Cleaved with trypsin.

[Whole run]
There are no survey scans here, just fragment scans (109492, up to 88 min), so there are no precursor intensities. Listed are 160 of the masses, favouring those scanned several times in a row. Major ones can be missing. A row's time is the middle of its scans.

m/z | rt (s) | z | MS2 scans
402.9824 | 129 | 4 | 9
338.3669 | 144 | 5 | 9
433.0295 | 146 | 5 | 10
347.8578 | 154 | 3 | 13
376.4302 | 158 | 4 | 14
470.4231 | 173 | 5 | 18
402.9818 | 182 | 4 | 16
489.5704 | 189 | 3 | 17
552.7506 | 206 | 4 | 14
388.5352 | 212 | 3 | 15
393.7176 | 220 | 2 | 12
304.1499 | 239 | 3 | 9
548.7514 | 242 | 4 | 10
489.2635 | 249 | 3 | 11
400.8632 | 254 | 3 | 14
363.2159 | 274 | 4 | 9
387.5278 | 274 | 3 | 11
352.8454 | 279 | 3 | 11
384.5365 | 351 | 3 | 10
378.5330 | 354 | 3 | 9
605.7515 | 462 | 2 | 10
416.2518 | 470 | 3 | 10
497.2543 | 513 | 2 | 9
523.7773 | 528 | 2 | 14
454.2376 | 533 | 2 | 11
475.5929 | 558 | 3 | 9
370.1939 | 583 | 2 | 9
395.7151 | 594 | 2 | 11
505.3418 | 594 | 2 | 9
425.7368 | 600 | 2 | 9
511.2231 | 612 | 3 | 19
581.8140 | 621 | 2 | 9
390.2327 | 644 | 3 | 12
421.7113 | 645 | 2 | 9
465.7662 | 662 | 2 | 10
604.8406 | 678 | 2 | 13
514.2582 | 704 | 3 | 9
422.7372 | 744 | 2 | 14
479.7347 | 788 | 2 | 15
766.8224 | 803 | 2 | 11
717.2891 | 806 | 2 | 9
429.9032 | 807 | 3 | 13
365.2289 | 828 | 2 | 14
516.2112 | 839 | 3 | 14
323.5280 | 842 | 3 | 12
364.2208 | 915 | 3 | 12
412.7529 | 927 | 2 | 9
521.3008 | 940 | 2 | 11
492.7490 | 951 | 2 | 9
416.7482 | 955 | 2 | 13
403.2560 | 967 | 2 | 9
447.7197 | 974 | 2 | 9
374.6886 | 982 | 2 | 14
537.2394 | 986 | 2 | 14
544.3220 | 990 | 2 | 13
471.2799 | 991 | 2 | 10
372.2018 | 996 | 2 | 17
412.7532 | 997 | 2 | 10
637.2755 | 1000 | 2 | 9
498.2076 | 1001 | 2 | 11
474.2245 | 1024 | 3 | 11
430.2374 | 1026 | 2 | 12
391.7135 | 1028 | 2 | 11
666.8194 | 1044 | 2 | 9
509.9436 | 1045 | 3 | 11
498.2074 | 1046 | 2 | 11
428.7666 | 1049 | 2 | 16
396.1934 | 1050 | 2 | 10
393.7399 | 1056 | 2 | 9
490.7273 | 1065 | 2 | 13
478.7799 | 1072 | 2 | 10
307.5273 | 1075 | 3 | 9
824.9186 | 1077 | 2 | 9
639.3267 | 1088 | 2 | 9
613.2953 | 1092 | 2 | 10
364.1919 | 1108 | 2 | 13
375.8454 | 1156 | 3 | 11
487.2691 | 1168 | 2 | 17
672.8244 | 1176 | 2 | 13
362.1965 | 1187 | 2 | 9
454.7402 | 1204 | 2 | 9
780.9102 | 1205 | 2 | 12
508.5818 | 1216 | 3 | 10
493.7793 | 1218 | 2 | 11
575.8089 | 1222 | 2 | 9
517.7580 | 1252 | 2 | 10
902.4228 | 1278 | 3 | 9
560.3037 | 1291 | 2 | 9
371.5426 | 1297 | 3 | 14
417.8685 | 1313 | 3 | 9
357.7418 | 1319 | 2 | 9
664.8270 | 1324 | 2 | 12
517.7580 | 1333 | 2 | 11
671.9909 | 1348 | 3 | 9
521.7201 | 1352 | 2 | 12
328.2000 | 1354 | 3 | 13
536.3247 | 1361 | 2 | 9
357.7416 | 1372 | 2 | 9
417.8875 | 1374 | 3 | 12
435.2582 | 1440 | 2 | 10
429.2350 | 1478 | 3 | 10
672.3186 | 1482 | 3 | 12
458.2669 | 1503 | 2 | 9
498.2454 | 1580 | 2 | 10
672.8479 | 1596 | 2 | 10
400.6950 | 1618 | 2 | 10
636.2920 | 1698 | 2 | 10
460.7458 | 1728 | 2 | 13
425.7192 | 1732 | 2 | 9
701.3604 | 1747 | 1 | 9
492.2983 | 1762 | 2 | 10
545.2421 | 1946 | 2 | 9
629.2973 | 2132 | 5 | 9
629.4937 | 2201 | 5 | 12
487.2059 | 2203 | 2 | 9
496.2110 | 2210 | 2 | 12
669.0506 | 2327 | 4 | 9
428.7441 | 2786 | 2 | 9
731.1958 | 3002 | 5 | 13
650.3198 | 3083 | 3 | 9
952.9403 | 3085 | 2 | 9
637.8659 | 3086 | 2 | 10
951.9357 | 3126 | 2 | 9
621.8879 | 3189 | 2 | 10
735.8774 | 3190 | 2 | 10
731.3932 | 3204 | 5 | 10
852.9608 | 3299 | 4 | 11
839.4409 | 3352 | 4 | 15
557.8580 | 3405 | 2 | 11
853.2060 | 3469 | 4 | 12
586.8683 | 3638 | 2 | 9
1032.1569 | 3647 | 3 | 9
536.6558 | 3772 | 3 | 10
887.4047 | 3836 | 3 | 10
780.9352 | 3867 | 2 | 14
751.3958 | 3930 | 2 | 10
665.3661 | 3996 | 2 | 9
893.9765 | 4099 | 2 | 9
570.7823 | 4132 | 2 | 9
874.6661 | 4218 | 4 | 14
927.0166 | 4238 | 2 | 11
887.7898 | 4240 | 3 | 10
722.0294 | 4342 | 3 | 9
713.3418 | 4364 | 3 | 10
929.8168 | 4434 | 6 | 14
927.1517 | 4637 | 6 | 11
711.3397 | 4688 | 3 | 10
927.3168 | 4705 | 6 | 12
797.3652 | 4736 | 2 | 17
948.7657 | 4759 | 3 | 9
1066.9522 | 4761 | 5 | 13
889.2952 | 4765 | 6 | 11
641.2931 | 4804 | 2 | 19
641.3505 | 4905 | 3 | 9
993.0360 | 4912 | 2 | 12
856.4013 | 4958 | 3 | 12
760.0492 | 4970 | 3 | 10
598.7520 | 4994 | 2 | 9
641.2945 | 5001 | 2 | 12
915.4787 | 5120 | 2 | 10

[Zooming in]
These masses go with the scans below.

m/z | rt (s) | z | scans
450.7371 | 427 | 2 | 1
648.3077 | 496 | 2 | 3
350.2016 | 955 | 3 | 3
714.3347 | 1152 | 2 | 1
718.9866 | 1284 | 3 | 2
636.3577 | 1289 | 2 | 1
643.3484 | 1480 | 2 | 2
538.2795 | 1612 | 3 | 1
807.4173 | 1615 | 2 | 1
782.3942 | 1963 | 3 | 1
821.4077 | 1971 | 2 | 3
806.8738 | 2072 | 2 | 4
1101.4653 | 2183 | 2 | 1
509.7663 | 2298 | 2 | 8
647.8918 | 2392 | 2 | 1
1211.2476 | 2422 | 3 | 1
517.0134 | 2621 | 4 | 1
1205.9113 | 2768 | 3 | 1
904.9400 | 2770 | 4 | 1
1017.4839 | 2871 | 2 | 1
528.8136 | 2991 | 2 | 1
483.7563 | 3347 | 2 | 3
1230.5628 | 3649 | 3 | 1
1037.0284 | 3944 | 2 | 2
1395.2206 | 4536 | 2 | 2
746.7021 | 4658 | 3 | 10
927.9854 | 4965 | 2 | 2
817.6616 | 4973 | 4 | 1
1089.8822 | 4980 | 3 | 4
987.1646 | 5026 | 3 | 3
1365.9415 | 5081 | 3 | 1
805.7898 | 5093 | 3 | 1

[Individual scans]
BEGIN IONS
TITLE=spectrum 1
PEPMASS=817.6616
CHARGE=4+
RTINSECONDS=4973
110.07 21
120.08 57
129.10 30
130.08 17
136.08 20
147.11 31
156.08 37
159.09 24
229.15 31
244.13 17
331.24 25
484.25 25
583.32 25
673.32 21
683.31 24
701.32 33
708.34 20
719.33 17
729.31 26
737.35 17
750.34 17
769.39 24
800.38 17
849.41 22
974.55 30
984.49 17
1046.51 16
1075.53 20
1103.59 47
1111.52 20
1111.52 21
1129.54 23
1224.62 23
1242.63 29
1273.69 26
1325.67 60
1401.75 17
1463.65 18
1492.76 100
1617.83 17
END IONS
Potential peptides:
1. FSTVDEAVALANDSEFGLGAGIETENISVALK	45%
2. FSTVDEAVALANDSEFGLGAGIETENLSVALK	45%
These differ only by I and L, which have the same mass.
What each peak is, taking the likeliest candidate:
  147.11 y1
  331.24 y3
  974.55 y9
  1103.59 y10
  1273.69 y12
  1401.75 y14
  750.34 b7
  849.41 b8
  120.08 imm. F

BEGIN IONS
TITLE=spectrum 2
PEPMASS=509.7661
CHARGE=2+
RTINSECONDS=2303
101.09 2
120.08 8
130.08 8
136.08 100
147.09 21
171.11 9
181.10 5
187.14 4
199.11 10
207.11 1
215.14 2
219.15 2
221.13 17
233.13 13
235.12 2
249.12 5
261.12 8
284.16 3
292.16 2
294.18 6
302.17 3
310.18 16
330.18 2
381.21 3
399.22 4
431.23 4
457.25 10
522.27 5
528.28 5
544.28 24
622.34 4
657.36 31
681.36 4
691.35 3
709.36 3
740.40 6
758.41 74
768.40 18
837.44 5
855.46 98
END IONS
Potential peptides:
1. YPTLSFYK	99%
What each peak is:
  310.18 y2
  457.25 y3
  544.28 y4
  657.36 y5
  758.41 y6
  855.46 y7
  261.12 b2
  709.36 b6
  292.16 y2-18
  740.40 y6-18
  837.44 y7-18
  691.35 b6-18
  233.13 a2
  681.36 a6
  171.11 internal PT-28
  181.10 internal PT-18
  187.14 internal TL-28
  199.11 internal PT
  215.14 internal TL
  284.16 internal TLS-18
  302.17 internal TLS
  399.22 internal PTLS
  120.08 imm. F
  136.08 imm. Y

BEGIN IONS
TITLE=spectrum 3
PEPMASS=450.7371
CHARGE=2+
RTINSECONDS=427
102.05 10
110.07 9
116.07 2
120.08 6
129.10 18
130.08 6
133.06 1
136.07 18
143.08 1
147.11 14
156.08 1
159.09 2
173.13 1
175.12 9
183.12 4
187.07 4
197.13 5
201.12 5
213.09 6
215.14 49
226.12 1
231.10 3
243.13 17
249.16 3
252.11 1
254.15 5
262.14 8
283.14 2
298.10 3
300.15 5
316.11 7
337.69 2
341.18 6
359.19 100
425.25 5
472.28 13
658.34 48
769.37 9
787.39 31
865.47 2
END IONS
Potential peptides:
1. LEGEIPDK	99%
What each peak is:
  147.11 y1
  262.14 y2
  359.19 y3
  472.28 y4
  658.34 y6
  787.39 y7
  243.13 b2
  300.15 b3
  129.10 y1-18
  341.18 y3-18
  769.37 y7-18
  215.14 a2
  187.07 internal EG
  213.09 internal PD
  298.10 internal EGE-18
  316.11 internal EGE
  102.05 imm. E

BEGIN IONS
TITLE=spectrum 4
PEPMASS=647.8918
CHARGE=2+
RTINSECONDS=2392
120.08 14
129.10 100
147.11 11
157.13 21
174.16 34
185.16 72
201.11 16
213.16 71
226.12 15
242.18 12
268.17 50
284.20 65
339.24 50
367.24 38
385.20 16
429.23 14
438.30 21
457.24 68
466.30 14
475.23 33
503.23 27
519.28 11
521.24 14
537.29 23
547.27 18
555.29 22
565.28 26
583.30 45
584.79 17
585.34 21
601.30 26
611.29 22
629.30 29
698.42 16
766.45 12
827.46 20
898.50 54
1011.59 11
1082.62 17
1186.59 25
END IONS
Potential peptides:
1. VLAIAEIKPQVN	99%
What each peak is:
  457.24 y4
  585.34 y5
  698.42 y6
  827.46 y7
  898.50 y8
  1011.59 y9
  1082.62 y10
  284.20 b3
  339.24 internal IKP

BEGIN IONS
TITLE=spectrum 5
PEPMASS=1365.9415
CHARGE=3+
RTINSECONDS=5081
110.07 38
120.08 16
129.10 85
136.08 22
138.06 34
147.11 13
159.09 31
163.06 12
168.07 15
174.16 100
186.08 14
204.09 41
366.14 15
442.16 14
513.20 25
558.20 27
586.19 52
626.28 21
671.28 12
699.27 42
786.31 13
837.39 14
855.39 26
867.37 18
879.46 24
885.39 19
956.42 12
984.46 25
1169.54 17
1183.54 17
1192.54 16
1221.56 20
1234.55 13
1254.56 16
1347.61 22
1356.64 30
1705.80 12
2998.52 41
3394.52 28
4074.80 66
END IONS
Potential peptides:
1. SMDDHISVACQQGWDSVFEGHWNLVGEWSAALTDCAK via the M+3 peak	60%
What each peak is:
  147.11 y1
  626.28 y12^2
  3394.52 y31
  586.19 b5
  699.27 b6
  786.31 b7
  885.39 b8
  956.42 b9
  129.10 y1-18
  1234.55 y12-17
  867.37 b8-18
  558.20 a5
  671.28 a6
  110.07 imm. H
  120.08 imm. F
  159.09 imm. W

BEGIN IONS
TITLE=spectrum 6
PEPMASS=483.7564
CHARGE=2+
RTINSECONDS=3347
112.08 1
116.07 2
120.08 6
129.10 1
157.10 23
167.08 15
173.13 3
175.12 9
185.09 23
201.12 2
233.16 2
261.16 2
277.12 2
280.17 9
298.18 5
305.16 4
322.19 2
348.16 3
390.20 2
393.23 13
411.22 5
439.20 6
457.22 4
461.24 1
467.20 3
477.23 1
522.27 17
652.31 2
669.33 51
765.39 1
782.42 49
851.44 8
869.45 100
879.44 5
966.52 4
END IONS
Potential peptides:
1. PSLFEAFR	99%
What each peak is:
  175.12 y1
  322.19 y2
  393.23 y3
  522.27 y4
  669.33 y5
  782.42 y6
  869.45 y7
  185.09 b2
  298.18 b3
  305.16 y2-17
  652.31 y5-17
  765.39 y6-17
  851.44 y7-18
  167.08 b2-18
  280.17 b3-18
  157.10 a2
  233.16 internal LF-28
  261.16 internal LF
  277.12 internal FE
  348.16 internal FEA
  390.20 internal LFE
  461.24 internal LFEA
  477.23 internal SLFE
  120.08 imm. F

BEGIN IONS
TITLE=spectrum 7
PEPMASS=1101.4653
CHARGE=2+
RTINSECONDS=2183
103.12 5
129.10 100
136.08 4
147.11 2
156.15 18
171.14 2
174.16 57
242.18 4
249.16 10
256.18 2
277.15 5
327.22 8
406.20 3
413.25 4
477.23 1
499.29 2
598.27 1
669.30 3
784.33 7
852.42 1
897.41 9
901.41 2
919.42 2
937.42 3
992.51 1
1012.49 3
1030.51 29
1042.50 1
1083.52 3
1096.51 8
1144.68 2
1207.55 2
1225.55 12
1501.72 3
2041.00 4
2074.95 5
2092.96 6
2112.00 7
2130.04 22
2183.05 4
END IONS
Potential peptides: unidentified

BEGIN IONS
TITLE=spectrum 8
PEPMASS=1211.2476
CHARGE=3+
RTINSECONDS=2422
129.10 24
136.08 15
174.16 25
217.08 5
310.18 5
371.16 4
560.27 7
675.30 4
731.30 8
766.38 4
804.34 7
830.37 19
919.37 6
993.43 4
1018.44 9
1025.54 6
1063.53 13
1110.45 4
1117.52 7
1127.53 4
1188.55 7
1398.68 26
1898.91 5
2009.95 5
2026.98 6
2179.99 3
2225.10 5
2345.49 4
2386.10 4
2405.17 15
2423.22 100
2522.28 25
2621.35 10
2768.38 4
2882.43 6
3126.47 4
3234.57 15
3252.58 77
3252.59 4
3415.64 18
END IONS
Potential peptides:
1. TDYPGSENM[Oxidation]VVPTVVQGNSNKPIAVVDEDSYYK	98%
What each peak is:
  310.18 y2
  560.27 y4
  675.30 y5
  804.34 y6
  919.37 y7
  1018.44 y8
  1188.55 y10
  1398.68 y12
  1898.91 y17
  2026.98 y18
  1063.53 y19^2
  2225.10 y20
  2423.22 y22
  2522.28 y23
  2621.35 y24
  2768.38 y25
  2882.43 y26
  3252.58 y30
  3415.64 y31
  217.08 b2
  1110.45 b10
  129.10 y1-18
  2009.95 y18-17
  3234.57 y30-18
  371.16 internal PGSE
  136.08 imm. Y

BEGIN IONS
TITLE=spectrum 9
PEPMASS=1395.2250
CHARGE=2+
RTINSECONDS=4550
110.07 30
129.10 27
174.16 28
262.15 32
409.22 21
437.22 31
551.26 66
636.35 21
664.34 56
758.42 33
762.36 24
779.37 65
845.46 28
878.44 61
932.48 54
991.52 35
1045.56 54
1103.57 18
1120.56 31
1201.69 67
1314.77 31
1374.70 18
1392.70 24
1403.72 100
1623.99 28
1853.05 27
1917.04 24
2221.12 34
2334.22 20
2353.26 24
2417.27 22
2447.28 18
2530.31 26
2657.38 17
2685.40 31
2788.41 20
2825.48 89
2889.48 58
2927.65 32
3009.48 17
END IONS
Potential peptides:
1. ELGVLADGDTIVTIQGFAAGVGN[Deamidated]SNTLR	20%
2. ELGVLADGDTIVTIQGFAAGVGNSN[Deamidated]TLR	15%
3. ELGVLADGDTIVTIQGFAAGVGNSNTLR via the M+1 peak	5%
4. ELGVLADGDTIVTIQ[Deamidated]GFAAGVGNSNTLR	5%
What each peak is, taking the likeliest candidate:
  1392.70 y14
  2530.31 y26-17

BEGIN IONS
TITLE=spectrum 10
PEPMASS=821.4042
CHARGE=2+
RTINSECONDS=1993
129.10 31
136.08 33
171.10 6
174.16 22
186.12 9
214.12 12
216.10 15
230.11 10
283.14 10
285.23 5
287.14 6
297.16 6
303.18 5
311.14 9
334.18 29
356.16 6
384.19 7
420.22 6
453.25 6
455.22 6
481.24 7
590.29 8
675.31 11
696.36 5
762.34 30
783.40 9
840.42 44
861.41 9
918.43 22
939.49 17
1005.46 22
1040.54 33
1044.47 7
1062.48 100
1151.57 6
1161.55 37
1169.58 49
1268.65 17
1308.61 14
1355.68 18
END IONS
Potential peptides:
1. GIYFVGSGVSGGEEGAR	90%
What each peak is:
  303.18 y3
  675.31 y7
  762.34 y8
  861.41 y9
  918.43 y10
  1005.46 y11
  1062.48 y12
  1161.55 y13
  1308.61 y14
  334.18 b3
  481.24 b4
  1044.47 y12-18
  453.25 a4
  283.14 internal YF-28
  311.14 internal YF
  136.08 imm. Y

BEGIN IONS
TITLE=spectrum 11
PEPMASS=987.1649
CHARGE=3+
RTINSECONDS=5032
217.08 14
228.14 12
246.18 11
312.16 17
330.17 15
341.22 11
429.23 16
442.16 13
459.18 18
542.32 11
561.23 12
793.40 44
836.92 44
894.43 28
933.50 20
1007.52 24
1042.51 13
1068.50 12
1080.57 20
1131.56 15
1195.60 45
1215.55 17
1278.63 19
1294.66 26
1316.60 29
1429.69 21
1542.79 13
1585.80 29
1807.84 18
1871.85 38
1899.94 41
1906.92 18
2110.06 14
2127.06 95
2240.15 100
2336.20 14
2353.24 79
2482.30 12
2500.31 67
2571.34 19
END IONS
Potential peptides:
1. TDGNAFLINLIDSPGHVDFSSEVTAALR	90%
What each peak is:
  933.50 y9
  1080.57 y10
  1195.60 y11
  1294.66 y12
  1585.80 y15
  793.40 y15^2
  836.92 y16^2
  894.43 y17^2
  1007.52 y19^2
  217.08 b2
  459.18 b5
  2110.06 y20-18
  1042.51 b10-17
  312.16 internal EVT-18
  330.17 internal EVT
  341.22 internal LIN
  429.23 internal LIDS

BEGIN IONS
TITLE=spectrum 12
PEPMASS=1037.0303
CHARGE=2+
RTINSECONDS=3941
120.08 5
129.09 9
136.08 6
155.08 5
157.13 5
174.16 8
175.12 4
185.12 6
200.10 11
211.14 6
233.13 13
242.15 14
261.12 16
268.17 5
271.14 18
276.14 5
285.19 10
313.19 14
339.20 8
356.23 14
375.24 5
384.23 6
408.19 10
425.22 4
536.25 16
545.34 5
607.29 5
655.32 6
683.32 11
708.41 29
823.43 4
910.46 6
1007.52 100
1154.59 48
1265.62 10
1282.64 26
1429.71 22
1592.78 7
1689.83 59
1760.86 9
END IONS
Potential peptides:
1. LAGAAPYFQFPSDYGISLR	99%
What each peak is:
  175.12 y1
  375.24 y3
  545.34 y5
  708.41 y6
  823.43 y7
  910.46 y8
  1007.52 y9
  1154.59 y10
  1282.64 y11
  1429.71 y12
  1592.78 y13
  1689.83 y14
  1760.86 y15
  313.19 b4
  384.23 b5
  1265.62 y11-17
  285.19 a4
  356.23 a5
  200.10 internal AGA
  233.13 internal PY-28
  261.12 internal PY
  271.14 internal AGAA
  276.14 internal FQ
  408.19 internal PYF
  536.25 internal PYFQ
  683.32 internal PYFQF
  120.08 imm. F
  136.08 imm. Y

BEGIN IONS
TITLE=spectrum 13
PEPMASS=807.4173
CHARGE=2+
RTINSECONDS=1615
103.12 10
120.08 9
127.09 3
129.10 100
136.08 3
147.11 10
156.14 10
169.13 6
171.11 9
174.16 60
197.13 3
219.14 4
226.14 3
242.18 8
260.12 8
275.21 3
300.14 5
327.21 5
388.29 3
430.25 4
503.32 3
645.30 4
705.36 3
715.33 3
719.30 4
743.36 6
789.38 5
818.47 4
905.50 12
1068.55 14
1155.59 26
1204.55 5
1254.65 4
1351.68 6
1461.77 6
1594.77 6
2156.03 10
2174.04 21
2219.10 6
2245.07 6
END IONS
Potential peptides:
1. FGGPVSYSSIDDIKK via the M+1 peak	99%
What each peak is:
  275.21 y2
  388.29 y3
  503.32 y4
  818.47 y7
  905.50 y8
  1068.55 y9
  1155.59 y10
  1254.65 y11
  129.10 y1-18
  120.08 imm. F
  136.08 imm. Y

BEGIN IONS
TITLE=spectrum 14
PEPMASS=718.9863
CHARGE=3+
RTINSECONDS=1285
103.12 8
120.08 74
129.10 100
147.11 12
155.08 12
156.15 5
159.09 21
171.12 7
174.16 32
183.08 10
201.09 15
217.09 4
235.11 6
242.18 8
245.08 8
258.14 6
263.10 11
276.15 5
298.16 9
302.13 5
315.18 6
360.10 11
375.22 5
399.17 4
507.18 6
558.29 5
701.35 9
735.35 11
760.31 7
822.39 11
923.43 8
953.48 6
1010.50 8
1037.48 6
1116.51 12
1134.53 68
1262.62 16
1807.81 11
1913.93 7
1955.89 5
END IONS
Potential peptides:
1. EAFDEDWKPNTSGTSDVEK	99%
What each peak is:
  147.11 y1
  276.15 y2
  375.22 y3
  735.35 y7
  822.39 y8
  923.43 y9
  1037.48 y10
  1134.53 y11
  1262.62 y12
  1807.81 y16
  201.09 b2
  129.10 y1-18
  258.14 y2-18
  1116.51 y11-18
  235.11 internal FD-28
  245.08 internal DE
  263.10 internal FD
  315.18 internal WK
  360.10 internal DED
  120.08 imm. F
  159.09 imm. W

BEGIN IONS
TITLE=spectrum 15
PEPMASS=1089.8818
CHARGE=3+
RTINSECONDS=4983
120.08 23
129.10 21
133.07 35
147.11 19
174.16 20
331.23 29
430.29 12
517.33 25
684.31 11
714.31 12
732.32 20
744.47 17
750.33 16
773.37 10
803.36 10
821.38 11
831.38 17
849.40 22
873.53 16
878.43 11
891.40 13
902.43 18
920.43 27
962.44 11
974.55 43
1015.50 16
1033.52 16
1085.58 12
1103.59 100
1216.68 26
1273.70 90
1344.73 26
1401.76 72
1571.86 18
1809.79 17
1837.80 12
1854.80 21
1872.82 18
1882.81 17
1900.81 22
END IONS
Potential peptides:
1. FSTVDEAVALANDSEFGLGAGIETENISVALK	50%
2. FSTVDEAVALANDSEFGLGAGIETENLSVALK	50%
These differ only by I and L, which have the same mass.
What each peak is, taking the likeliest candidate:
  147.11 y1
  331.23 y3
  430.29 y4
  517.33 y5
  744.47 y7
  974.55 y9
  1103.59 y10
  1216.68 y11
  1273.70 y12
  1344.73 y13
  1401.76 y14
  1571.86 y16
  750.33 b7
  849.40 b8
  920.43 b9
  1033.52 b10
  129.10 y1-18
  1085.58 y10-18
  732.32 b7-18
  831.38 b8-18
  902.43 b9-18
  1015.50 b10-18
  120.08 imm. F

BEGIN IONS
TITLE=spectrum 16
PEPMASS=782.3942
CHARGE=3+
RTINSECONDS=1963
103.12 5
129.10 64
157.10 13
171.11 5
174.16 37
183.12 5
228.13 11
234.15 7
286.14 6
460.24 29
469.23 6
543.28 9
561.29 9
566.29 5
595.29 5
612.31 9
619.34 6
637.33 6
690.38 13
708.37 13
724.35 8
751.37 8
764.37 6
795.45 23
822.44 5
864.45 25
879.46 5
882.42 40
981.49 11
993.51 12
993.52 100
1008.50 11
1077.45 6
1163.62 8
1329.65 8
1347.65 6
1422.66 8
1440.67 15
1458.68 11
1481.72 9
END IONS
Potential peptides:
1. GVAADLSHIPTNSTVTGYTPESK	90%
What each peak is:
  234.15 y2
  460.24 y4
  561.29 y5
  724.35 y6
  882.42 y8
  981.49 y9
  1481.72 y14
  157.10 b2
  228.13 b3
  751.37 b8
  864.45 b9
  543.28 y5-18
  1347.65 b14-17
  129.10 a2

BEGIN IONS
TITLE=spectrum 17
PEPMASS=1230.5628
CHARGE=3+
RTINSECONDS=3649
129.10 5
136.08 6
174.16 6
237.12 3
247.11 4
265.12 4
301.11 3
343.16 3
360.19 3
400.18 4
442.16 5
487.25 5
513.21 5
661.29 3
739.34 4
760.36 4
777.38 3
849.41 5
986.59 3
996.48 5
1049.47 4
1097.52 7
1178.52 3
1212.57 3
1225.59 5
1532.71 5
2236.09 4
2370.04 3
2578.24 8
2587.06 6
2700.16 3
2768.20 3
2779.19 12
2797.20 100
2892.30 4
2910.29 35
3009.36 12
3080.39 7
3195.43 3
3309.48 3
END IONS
Potential peptides:
1. YTLNDAVIPIESCSTGPGFSCPEKEFYSYANER via the M+2 peak	60%
What each peak is:
  739.34 y6
  1049.47 y8
  1178.52 y9
  1532.71 y12
  265.12 b2
  777.38 b7
  247.11 b2-18
  360.19 b3-18
  661.29 b6-17
  237.12 a2
  136.08 imm. Y

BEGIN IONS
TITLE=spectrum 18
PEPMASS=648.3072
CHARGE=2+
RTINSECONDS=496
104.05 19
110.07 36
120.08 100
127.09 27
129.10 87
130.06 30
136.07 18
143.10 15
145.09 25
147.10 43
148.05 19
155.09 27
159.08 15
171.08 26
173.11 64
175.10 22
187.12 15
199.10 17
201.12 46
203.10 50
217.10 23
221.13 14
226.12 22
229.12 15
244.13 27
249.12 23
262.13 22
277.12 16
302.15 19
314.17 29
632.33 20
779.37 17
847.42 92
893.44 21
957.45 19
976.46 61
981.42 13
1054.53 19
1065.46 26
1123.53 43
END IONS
Potential peptides:
1. ATFESQEQLDK	90%
What each peak is:
  632.33 y5
  847.42 y7
  976.46 y8
  1123.53 y9
  244.13 y2-18
  302.15 b3-18
  120.08 imm. F

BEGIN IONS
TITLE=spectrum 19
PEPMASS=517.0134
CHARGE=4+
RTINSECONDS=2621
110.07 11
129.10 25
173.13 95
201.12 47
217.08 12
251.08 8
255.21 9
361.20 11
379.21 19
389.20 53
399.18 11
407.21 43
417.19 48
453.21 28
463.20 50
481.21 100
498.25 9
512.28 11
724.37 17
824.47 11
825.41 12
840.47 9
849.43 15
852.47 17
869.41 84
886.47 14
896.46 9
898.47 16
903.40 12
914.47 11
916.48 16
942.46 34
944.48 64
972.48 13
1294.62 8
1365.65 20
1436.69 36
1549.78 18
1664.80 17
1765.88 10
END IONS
Potential peptides:
1. SLVTDLAAANHFTPDHLDK	99%
What each peak is:
  512.28 y4
  724.37 y6
  825.41 y7
  972.48 y8
  1294.62 y11
  1365.65 y12
  1436.69 y13
  1549.78 y14
  1664.80 y15
  201.12 b2
  129.10 y1-18
  498.25 b5-18
  173.13 a2
  399.18 internal NHF
  481.21 internal DHLD
  110.07 imm. H

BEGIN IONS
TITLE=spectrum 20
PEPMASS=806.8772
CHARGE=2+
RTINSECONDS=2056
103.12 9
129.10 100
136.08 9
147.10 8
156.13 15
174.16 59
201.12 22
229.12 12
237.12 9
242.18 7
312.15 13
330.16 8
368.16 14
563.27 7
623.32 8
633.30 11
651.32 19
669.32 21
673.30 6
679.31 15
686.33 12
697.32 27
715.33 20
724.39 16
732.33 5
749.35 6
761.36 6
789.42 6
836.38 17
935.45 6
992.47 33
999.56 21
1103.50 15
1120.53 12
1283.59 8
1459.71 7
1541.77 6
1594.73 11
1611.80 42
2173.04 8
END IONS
Potential peptides:
1. DITYQGVSWEEGTK	99%
What each peak is:
  563.27 y5
  749.35 y6
  836.38 y7
  935.45 y8
  992.47 y9
  1120.53 y10
  1283.59 y11
  229.12 b2
  330.16 b3
  129.10 y1-18
  1103.50 y10-17
  312.15 b3-18
  201.12 a2
  136.08 imm. Y

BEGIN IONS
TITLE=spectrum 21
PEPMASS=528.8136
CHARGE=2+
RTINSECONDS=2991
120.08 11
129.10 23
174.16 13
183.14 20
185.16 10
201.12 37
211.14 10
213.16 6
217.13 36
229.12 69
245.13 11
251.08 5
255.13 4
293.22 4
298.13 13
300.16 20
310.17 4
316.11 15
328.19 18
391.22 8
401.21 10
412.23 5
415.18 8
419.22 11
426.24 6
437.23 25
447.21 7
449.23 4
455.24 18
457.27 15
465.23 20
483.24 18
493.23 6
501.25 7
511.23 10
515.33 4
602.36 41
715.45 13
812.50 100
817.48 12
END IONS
Potential peptides:
1. PFPISLAVGR	75%
What each peak is:
  515.33 y5
  602.36 y6
  715.45 y7
  812.50 y8
  245.13 b2
  217.13 a2
  120.08 imm. F

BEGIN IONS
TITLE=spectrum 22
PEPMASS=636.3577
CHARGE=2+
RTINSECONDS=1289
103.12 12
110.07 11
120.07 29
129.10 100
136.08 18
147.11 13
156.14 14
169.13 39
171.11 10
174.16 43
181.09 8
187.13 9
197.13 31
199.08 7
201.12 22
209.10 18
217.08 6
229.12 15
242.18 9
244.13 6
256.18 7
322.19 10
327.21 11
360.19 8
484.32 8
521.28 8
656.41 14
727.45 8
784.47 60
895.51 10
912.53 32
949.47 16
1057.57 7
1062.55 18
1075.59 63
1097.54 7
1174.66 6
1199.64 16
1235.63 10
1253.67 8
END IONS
Potential peptides:
1. PVYQGAATPLVR	99%
What each peak is:
  484.32 y4
  656.41 y6
  727.45 y7
  784.47 y8
  912.53 y9
  1075.59 y10
  1174.66 y11
  197.13 b2
  360.19 b3
  256.18 y2-18
  895.51 y9-17
  1057.57 y10-18
  169.13 a2
  244.13 internal AAT
  136.08 imm. Y

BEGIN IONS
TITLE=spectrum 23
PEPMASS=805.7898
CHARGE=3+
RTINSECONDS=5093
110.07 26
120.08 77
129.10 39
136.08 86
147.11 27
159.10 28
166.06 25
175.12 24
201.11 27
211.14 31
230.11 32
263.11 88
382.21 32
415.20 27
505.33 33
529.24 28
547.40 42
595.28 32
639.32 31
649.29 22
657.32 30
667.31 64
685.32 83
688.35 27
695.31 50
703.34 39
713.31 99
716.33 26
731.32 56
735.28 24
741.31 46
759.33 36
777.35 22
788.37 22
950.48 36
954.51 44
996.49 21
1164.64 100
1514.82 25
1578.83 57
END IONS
Potential peptides:
1. AAGISIPIIP[Oxidation]GIMPITSYPAFIR via the M+1 peak	45%
2. AAGISIPIIPGIM[Oxidation]PITSYPAFIR via the M+1 peak	15%
The site of the modification is ambiguous.
What each peak is, taking the likeliest candidate:
  175.12 y1
  954.51 y8
  1164.64 y10
  1578.83 y14
  382.21 b5-18
  415.20 internal P[Oxidation]GIM
  120.08 imm. F
  136.08 imm. Y

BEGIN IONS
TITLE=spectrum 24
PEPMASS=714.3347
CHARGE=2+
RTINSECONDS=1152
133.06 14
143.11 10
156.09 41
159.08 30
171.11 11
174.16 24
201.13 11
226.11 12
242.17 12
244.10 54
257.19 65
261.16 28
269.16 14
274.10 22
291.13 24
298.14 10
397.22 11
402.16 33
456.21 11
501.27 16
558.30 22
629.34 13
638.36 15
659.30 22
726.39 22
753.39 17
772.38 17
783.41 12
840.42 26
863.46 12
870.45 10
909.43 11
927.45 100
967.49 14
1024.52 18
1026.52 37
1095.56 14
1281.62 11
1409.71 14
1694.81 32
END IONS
Potential peptides:
1. SADQVSSDLQQIH	90%
What each peak is:
  269.16 y2
  397.22 y3
  638.36 y5
  753.39 y6
  840.42 y7
  927.45 y8
  1026.52 y9
  159.08 b2
  274.10 b3
  402.16 b4
  909.43 y8-18

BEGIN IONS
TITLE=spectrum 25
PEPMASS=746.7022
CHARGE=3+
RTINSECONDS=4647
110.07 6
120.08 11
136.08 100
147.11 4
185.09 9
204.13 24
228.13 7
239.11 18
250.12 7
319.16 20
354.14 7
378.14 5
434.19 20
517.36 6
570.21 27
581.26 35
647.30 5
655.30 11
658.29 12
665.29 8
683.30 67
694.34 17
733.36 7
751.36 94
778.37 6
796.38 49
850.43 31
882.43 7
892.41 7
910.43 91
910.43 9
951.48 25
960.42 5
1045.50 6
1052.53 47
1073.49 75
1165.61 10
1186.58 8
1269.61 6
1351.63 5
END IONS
Potential peptides:
1. THDTDILNYLTTVGLFDDGK	99%
What each peak is:
  147.11 y1
  204.13 y2
  319.16 y3
  434.19 y4
  581.26 y5
  694.34 y6
  751.36 y7
  850.43 y8
  951.48 y9
  1052.53 y10
  1165.61 y11
  239.11 b2
  354.14 b3
  570.21 b5
  683.30 b6
  796.38 b7
  910.43 b8
  1073.49 b9
  1186.58 b10
  733.36 y7-18
  665.29 b6-18
  778.37 b7-18
  892.41 b8-18
  1269.61 b11-18
  655.30 a6
  882.43 a8
  1045.50 a9
  228.13 internal LN
  110.07 imm. H
  120.08 imm. F
  136.08 imm. Y

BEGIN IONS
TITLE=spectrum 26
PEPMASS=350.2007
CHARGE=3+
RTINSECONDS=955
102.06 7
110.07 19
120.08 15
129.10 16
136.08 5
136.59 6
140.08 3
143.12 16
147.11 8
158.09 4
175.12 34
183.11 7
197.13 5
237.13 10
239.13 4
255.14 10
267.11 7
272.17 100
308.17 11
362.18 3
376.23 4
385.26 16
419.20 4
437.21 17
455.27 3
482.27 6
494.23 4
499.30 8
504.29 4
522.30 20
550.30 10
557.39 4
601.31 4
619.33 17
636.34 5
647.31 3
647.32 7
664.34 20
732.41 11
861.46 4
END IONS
Potential peptides:
1. GIHELNLPR	99%
What each peak is:
  175.12 y1
  272.17 y2
  136.59 y2^2
  385.26 y3
  499.30 y4
  308.17 b3
  437.21 b4
  550.30 b5
  664.34 b6
  158.09 y1-17
  255.14 y2-17
  482.27 y4-17
  861.46 y7-17
  419.20 b4-18
  647.32 b6-17
  143.12 a2
  522.30 a5
  636.34 a6
  267.11 internal HE
  494.23 internal HELN
  102.06 imm. E
  110.07 imm. H

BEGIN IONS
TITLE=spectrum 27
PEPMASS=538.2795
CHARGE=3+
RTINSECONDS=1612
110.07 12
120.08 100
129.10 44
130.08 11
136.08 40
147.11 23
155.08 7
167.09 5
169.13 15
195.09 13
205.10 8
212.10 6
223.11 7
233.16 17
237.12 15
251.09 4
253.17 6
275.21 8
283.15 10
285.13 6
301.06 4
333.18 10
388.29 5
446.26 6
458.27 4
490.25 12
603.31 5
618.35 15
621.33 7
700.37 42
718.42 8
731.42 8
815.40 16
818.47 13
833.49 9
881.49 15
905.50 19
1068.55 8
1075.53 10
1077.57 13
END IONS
Potential peptides:
1. FGGPVSYSSIDDIKK	99%
What each peak is:
  147.11 y1
  275.21 y2
  388.29 y3
  618.35 y5
  818.47 y7
  905.50 y8
  1068.55 y9
  205.10 b2
  129.10 y1-18
  155.08 internal GP
  212.10 internal GGP
  120.08 imm. F
  136.08 imm. Y

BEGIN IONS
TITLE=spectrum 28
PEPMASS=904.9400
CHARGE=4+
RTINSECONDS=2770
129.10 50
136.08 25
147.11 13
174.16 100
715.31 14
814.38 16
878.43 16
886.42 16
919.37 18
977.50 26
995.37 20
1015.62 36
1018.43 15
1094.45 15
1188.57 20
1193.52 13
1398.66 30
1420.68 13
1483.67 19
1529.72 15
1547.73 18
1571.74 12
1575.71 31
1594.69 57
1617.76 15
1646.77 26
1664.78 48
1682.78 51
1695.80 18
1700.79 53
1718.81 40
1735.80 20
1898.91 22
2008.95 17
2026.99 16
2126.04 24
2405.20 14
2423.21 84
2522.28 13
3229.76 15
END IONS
Potential peptides:
1. TDYPGSENMVVPTVVQGNSNKPIAVVDEDSYYK via the M+1 peak	90%
What each peak is:
  919.37 y7
  1018.43 y8
  1398.66 y12
  1898.91 y17
  2026.99 y18
  2126.04 y19
  2423.21 y22
  2522.28 y23
  995.37 b9
  1094.45 b10
  1193.52 b11
  2008.95 y18-18
  2405.20 y22-18
  1571.74 b15-18
  1700.79 b16-17
  136.08 imm. Y

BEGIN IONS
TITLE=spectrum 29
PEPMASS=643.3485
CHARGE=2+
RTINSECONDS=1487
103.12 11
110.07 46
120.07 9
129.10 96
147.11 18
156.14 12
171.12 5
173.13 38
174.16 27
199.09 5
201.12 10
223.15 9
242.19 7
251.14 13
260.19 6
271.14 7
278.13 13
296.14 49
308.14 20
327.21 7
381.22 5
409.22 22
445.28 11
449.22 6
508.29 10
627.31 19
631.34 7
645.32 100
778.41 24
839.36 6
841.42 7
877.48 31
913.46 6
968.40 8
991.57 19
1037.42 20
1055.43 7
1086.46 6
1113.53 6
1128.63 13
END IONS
Potential peptides:
1. SAHLVFADANIK	99%
What each peak is:
  147.11 y1
  445.28 y4
  631.34 y6
  778.41 y7
  877.48 y8
  296.14 b3
  409.22 b4
  508.29 b5
  841.42 b8
  129.10 y1-18
  242.19 y2-18
  278.13 b3-18
  381.22 a4
  110.07 imm. H

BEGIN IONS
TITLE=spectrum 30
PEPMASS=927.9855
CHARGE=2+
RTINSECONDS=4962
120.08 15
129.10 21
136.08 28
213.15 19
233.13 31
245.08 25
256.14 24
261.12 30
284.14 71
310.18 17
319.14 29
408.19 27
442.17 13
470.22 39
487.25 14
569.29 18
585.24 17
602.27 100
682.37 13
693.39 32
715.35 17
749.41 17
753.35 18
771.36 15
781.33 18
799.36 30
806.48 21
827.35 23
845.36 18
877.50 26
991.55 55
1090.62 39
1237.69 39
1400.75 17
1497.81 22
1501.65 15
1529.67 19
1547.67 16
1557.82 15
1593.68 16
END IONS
Potential peptides:
1. EDLPYFVNALGNVLYK	99%
What each peak is:
  310.18 y2
  693.39 y6
  806.48 y7
  991.55 y9
  1090.62 y10
  1237.69 y11
  1400.75 y12
  1497.81 y13
  749.41 y13^2
  245.08 b2
  129.10 y1-18
  408.19 internal PYF
  120.08 imm. F
  136.08 imm. Y

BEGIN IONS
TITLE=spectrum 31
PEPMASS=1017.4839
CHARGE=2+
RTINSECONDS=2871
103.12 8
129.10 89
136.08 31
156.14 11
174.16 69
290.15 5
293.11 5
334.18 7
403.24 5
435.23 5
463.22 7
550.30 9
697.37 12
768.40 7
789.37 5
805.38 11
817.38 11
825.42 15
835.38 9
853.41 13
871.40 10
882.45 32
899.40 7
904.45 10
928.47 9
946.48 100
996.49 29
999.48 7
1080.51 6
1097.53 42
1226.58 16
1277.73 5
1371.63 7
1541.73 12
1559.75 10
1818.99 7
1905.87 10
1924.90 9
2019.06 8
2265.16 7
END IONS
Potential peptides: unknown

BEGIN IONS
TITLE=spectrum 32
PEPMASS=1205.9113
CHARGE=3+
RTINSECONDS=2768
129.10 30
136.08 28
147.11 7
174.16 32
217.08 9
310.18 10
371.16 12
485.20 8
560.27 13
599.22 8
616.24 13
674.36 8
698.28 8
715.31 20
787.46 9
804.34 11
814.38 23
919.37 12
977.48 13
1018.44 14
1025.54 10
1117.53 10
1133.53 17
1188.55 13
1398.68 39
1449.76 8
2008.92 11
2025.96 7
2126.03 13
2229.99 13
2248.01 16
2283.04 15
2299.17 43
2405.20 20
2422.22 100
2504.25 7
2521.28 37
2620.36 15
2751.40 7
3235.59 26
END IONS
Compared with scan 8, the neutral mass is about 16.01 Da lighter. The peaks in common include scan 8's b2, y2, y4, y6, y7, y8, y10 and y12.
Potential peptides:
1. TDYPGSENMVVPTVVQGNSNKPIAVVDEDSYYK	90%
What each peak is:
  147.11 y1
  310.18 y2
  560.27 y4
  804.34 y6
  919.37 y7
  1018.44 y8
  1188.55 y10
  1398.68 y12
  2126.03 y19
  217.08 b2
  129.10 y1-18
  2405.20 y22-18
  2504.25 y23-18
  485.20 internal PGSEN
  616.24 internal PGSENM
  136.08 imm. Y

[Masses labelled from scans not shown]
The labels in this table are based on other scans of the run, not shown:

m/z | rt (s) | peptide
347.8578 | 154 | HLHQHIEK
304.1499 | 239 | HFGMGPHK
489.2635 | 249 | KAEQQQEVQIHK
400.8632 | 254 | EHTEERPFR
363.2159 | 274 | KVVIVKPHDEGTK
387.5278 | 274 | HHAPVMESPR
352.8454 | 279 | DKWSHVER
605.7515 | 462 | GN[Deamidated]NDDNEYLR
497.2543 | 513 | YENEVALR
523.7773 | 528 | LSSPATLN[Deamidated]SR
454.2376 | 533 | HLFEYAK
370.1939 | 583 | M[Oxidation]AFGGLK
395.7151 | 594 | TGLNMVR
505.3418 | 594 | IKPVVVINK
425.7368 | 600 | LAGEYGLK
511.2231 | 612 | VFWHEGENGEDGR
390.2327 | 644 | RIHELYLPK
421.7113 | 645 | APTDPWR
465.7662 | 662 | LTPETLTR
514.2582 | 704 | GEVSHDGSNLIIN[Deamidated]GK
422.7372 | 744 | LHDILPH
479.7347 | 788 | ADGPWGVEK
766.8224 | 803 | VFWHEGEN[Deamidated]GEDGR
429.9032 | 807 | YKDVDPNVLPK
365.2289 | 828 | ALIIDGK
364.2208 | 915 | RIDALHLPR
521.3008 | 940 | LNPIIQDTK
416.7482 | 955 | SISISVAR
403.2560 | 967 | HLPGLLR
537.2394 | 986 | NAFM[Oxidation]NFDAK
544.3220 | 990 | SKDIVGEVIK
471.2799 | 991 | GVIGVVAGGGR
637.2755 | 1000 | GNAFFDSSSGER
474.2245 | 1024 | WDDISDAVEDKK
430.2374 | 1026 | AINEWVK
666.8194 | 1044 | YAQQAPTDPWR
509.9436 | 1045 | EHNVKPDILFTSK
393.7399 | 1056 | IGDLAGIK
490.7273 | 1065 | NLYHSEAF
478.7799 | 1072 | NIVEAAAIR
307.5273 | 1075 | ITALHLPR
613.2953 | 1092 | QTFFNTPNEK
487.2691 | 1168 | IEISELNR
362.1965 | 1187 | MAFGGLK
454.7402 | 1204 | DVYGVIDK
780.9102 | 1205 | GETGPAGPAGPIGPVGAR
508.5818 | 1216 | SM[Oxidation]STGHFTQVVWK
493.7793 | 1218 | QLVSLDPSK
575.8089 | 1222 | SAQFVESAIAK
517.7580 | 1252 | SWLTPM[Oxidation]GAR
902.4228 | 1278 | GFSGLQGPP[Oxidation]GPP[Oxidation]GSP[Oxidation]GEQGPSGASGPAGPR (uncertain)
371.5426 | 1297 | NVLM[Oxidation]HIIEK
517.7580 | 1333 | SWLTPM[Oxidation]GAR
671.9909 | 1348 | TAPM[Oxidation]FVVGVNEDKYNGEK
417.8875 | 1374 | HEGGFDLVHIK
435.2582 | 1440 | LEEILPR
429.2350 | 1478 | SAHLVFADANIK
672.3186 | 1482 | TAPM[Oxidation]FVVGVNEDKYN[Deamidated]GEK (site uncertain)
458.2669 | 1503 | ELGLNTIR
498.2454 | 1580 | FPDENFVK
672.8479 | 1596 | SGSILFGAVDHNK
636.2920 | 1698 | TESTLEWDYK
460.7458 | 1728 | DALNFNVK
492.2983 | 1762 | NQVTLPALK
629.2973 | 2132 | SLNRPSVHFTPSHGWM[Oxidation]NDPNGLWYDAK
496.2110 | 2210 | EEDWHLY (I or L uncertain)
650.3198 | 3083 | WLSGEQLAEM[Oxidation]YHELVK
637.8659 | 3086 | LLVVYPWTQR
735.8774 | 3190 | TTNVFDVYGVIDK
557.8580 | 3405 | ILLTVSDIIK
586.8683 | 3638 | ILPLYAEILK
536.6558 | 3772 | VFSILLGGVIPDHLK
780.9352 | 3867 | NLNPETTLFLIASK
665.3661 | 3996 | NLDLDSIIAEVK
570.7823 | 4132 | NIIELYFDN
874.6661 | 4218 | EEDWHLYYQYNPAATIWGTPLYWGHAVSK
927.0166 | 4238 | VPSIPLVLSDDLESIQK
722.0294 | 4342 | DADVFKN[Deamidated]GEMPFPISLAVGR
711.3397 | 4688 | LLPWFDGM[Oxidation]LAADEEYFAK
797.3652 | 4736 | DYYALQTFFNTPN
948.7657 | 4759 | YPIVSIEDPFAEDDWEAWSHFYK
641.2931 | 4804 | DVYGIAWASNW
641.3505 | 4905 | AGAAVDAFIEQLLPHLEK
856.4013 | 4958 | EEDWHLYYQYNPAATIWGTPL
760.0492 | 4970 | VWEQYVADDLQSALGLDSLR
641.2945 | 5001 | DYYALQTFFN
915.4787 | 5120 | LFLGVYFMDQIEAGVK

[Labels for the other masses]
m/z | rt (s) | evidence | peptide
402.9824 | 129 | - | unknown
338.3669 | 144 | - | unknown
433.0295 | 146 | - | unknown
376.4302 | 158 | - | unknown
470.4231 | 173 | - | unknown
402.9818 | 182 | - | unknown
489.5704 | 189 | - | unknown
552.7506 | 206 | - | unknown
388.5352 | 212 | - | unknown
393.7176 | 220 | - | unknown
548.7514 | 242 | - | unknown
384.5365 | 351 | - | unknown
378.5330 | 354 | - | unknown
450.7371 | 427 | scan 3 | LEGEIPDK
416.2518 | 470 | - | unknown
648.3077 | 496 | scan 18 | ATFESQEQLDK
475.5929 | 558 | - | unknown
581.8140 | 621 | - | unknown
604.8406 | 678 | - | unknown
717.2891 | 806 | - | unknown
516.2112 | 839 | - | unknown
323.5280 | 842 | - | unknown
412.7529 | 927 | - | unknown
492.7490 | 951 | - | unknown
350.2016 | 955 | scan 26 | GIHELNLPR
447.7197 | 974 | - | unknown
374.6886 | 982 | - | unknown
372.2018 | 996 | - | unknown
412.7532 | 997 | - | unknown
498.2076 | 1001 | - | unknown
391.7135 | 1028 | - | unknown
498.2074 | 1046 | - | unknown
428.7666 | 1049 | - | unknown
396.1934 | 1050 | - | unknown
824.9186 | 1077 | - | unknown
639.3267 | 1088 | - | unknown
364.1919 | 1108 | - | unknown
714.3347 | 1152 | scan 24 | SADQVSSDLQQIH
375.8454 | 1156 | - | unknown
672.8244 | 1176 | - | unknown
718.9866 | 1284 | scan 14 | EAFDEDWKPNTSGTSDVEK
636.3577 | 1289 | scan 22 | PVYQGAATPLVR
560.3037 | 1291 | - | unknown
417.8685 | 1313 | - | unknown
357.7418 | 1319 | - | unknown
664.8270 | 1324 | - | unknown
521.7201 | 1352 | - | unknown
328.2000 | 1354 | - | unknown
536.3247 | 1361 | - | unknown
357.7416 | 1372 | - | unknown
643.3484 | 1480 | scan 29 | SAHLVFADANIK
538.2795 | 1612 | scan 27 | FGGPVSYSSIDDIKK
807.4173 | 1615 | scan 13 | FGGPVSYSSIDDIKK via the M+1 peak
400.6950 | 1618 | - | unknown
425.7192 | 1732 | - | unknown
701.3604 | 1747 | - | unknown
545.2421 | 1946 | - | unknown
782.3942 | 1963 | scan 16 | GVAADLSHIPTNSTVTGYTPESK
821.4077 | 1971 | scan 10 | GIYFVGSGVSGGEEGAR
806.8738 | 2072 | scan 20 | DITYQGVSWEEGTK
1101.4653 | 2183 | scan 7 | unknown
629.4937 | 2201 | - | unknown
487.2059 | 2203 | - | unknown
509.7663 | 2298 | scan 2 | YPTLSFYK
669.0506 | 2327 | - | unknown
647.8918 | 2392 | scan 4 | VLAIAEIKPQVN
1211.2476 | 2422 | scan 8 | TDYPGSENM[Oxidation]VVPTVVQGNSNKPIAVVDEDSYYK
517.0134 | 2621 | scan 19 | SLVTDLAAANHFTPDHLDK
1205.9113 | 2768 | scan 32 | TDYPGSENMVVPTVVQGNSNKPIAVVDEDSYYK
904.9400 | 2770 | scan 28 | TDYPGSENMVVPTVVQGNSNKPIAVVDEDSYYK via the M+1 peak
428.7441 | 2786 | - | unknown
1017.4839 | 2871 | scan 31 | unknown
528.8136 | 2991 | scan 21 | PFPISLAVGR (uncertain)
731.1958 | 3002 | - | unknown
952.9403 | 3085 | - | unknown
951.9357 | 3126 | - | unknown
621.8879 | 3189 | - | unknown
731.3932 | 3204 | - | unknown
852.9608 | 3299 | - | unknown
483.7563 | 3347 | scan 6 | PSLFEAFR
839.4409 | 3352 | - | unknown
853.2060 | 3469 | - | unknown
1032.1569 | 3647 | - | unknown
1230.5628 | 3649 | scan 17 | YTLNDAVIPIESCSTGPGFSCPEKEFYSYANER via the M+2 peak (uncertain)
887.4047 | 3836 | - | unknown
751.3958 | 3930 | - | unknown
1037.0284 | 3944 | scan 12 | LAGAAPYFQFPSDYGISLR
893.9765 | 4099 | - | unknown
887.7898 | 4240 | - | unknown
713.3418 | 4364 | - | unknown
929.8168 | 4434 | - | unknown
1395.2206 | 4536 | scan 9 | ELGVLADGDTIVTIQGFAAGVGN[Deamidated]SNTLR (only a guess)
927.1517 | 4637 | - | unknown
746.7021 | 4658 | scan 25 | THDTDILNYLTTVGLFDDGK
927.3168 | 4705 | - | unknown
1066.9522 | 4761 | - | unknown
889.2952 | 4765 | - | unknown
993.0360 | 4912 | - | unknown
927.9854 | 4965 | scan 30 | EDLPYFVNALGNVLYK
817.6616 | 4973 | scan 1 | FSTVDEAVALANDSEFGLGAGIETENISVALK (I or L uncertain)
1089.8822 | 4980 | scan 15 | FSTVDEAVALANDSEFGLGAGIETENISVALK (I or L uncertain)
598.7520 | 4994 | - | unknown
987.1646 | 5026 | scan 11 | TDGNAFLINLIDSPGHVDFSSEVTAALR
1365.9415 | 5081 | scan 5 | SMDDHISVACQQGWDSVFEGHWNLVGEWSAALTDCAK via the M+3 peak (uncertain)
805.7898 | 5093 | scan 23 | AAGISIPIIP[Oxidation]GIMPITSYPAFIR via the M+1 peak (only a guess)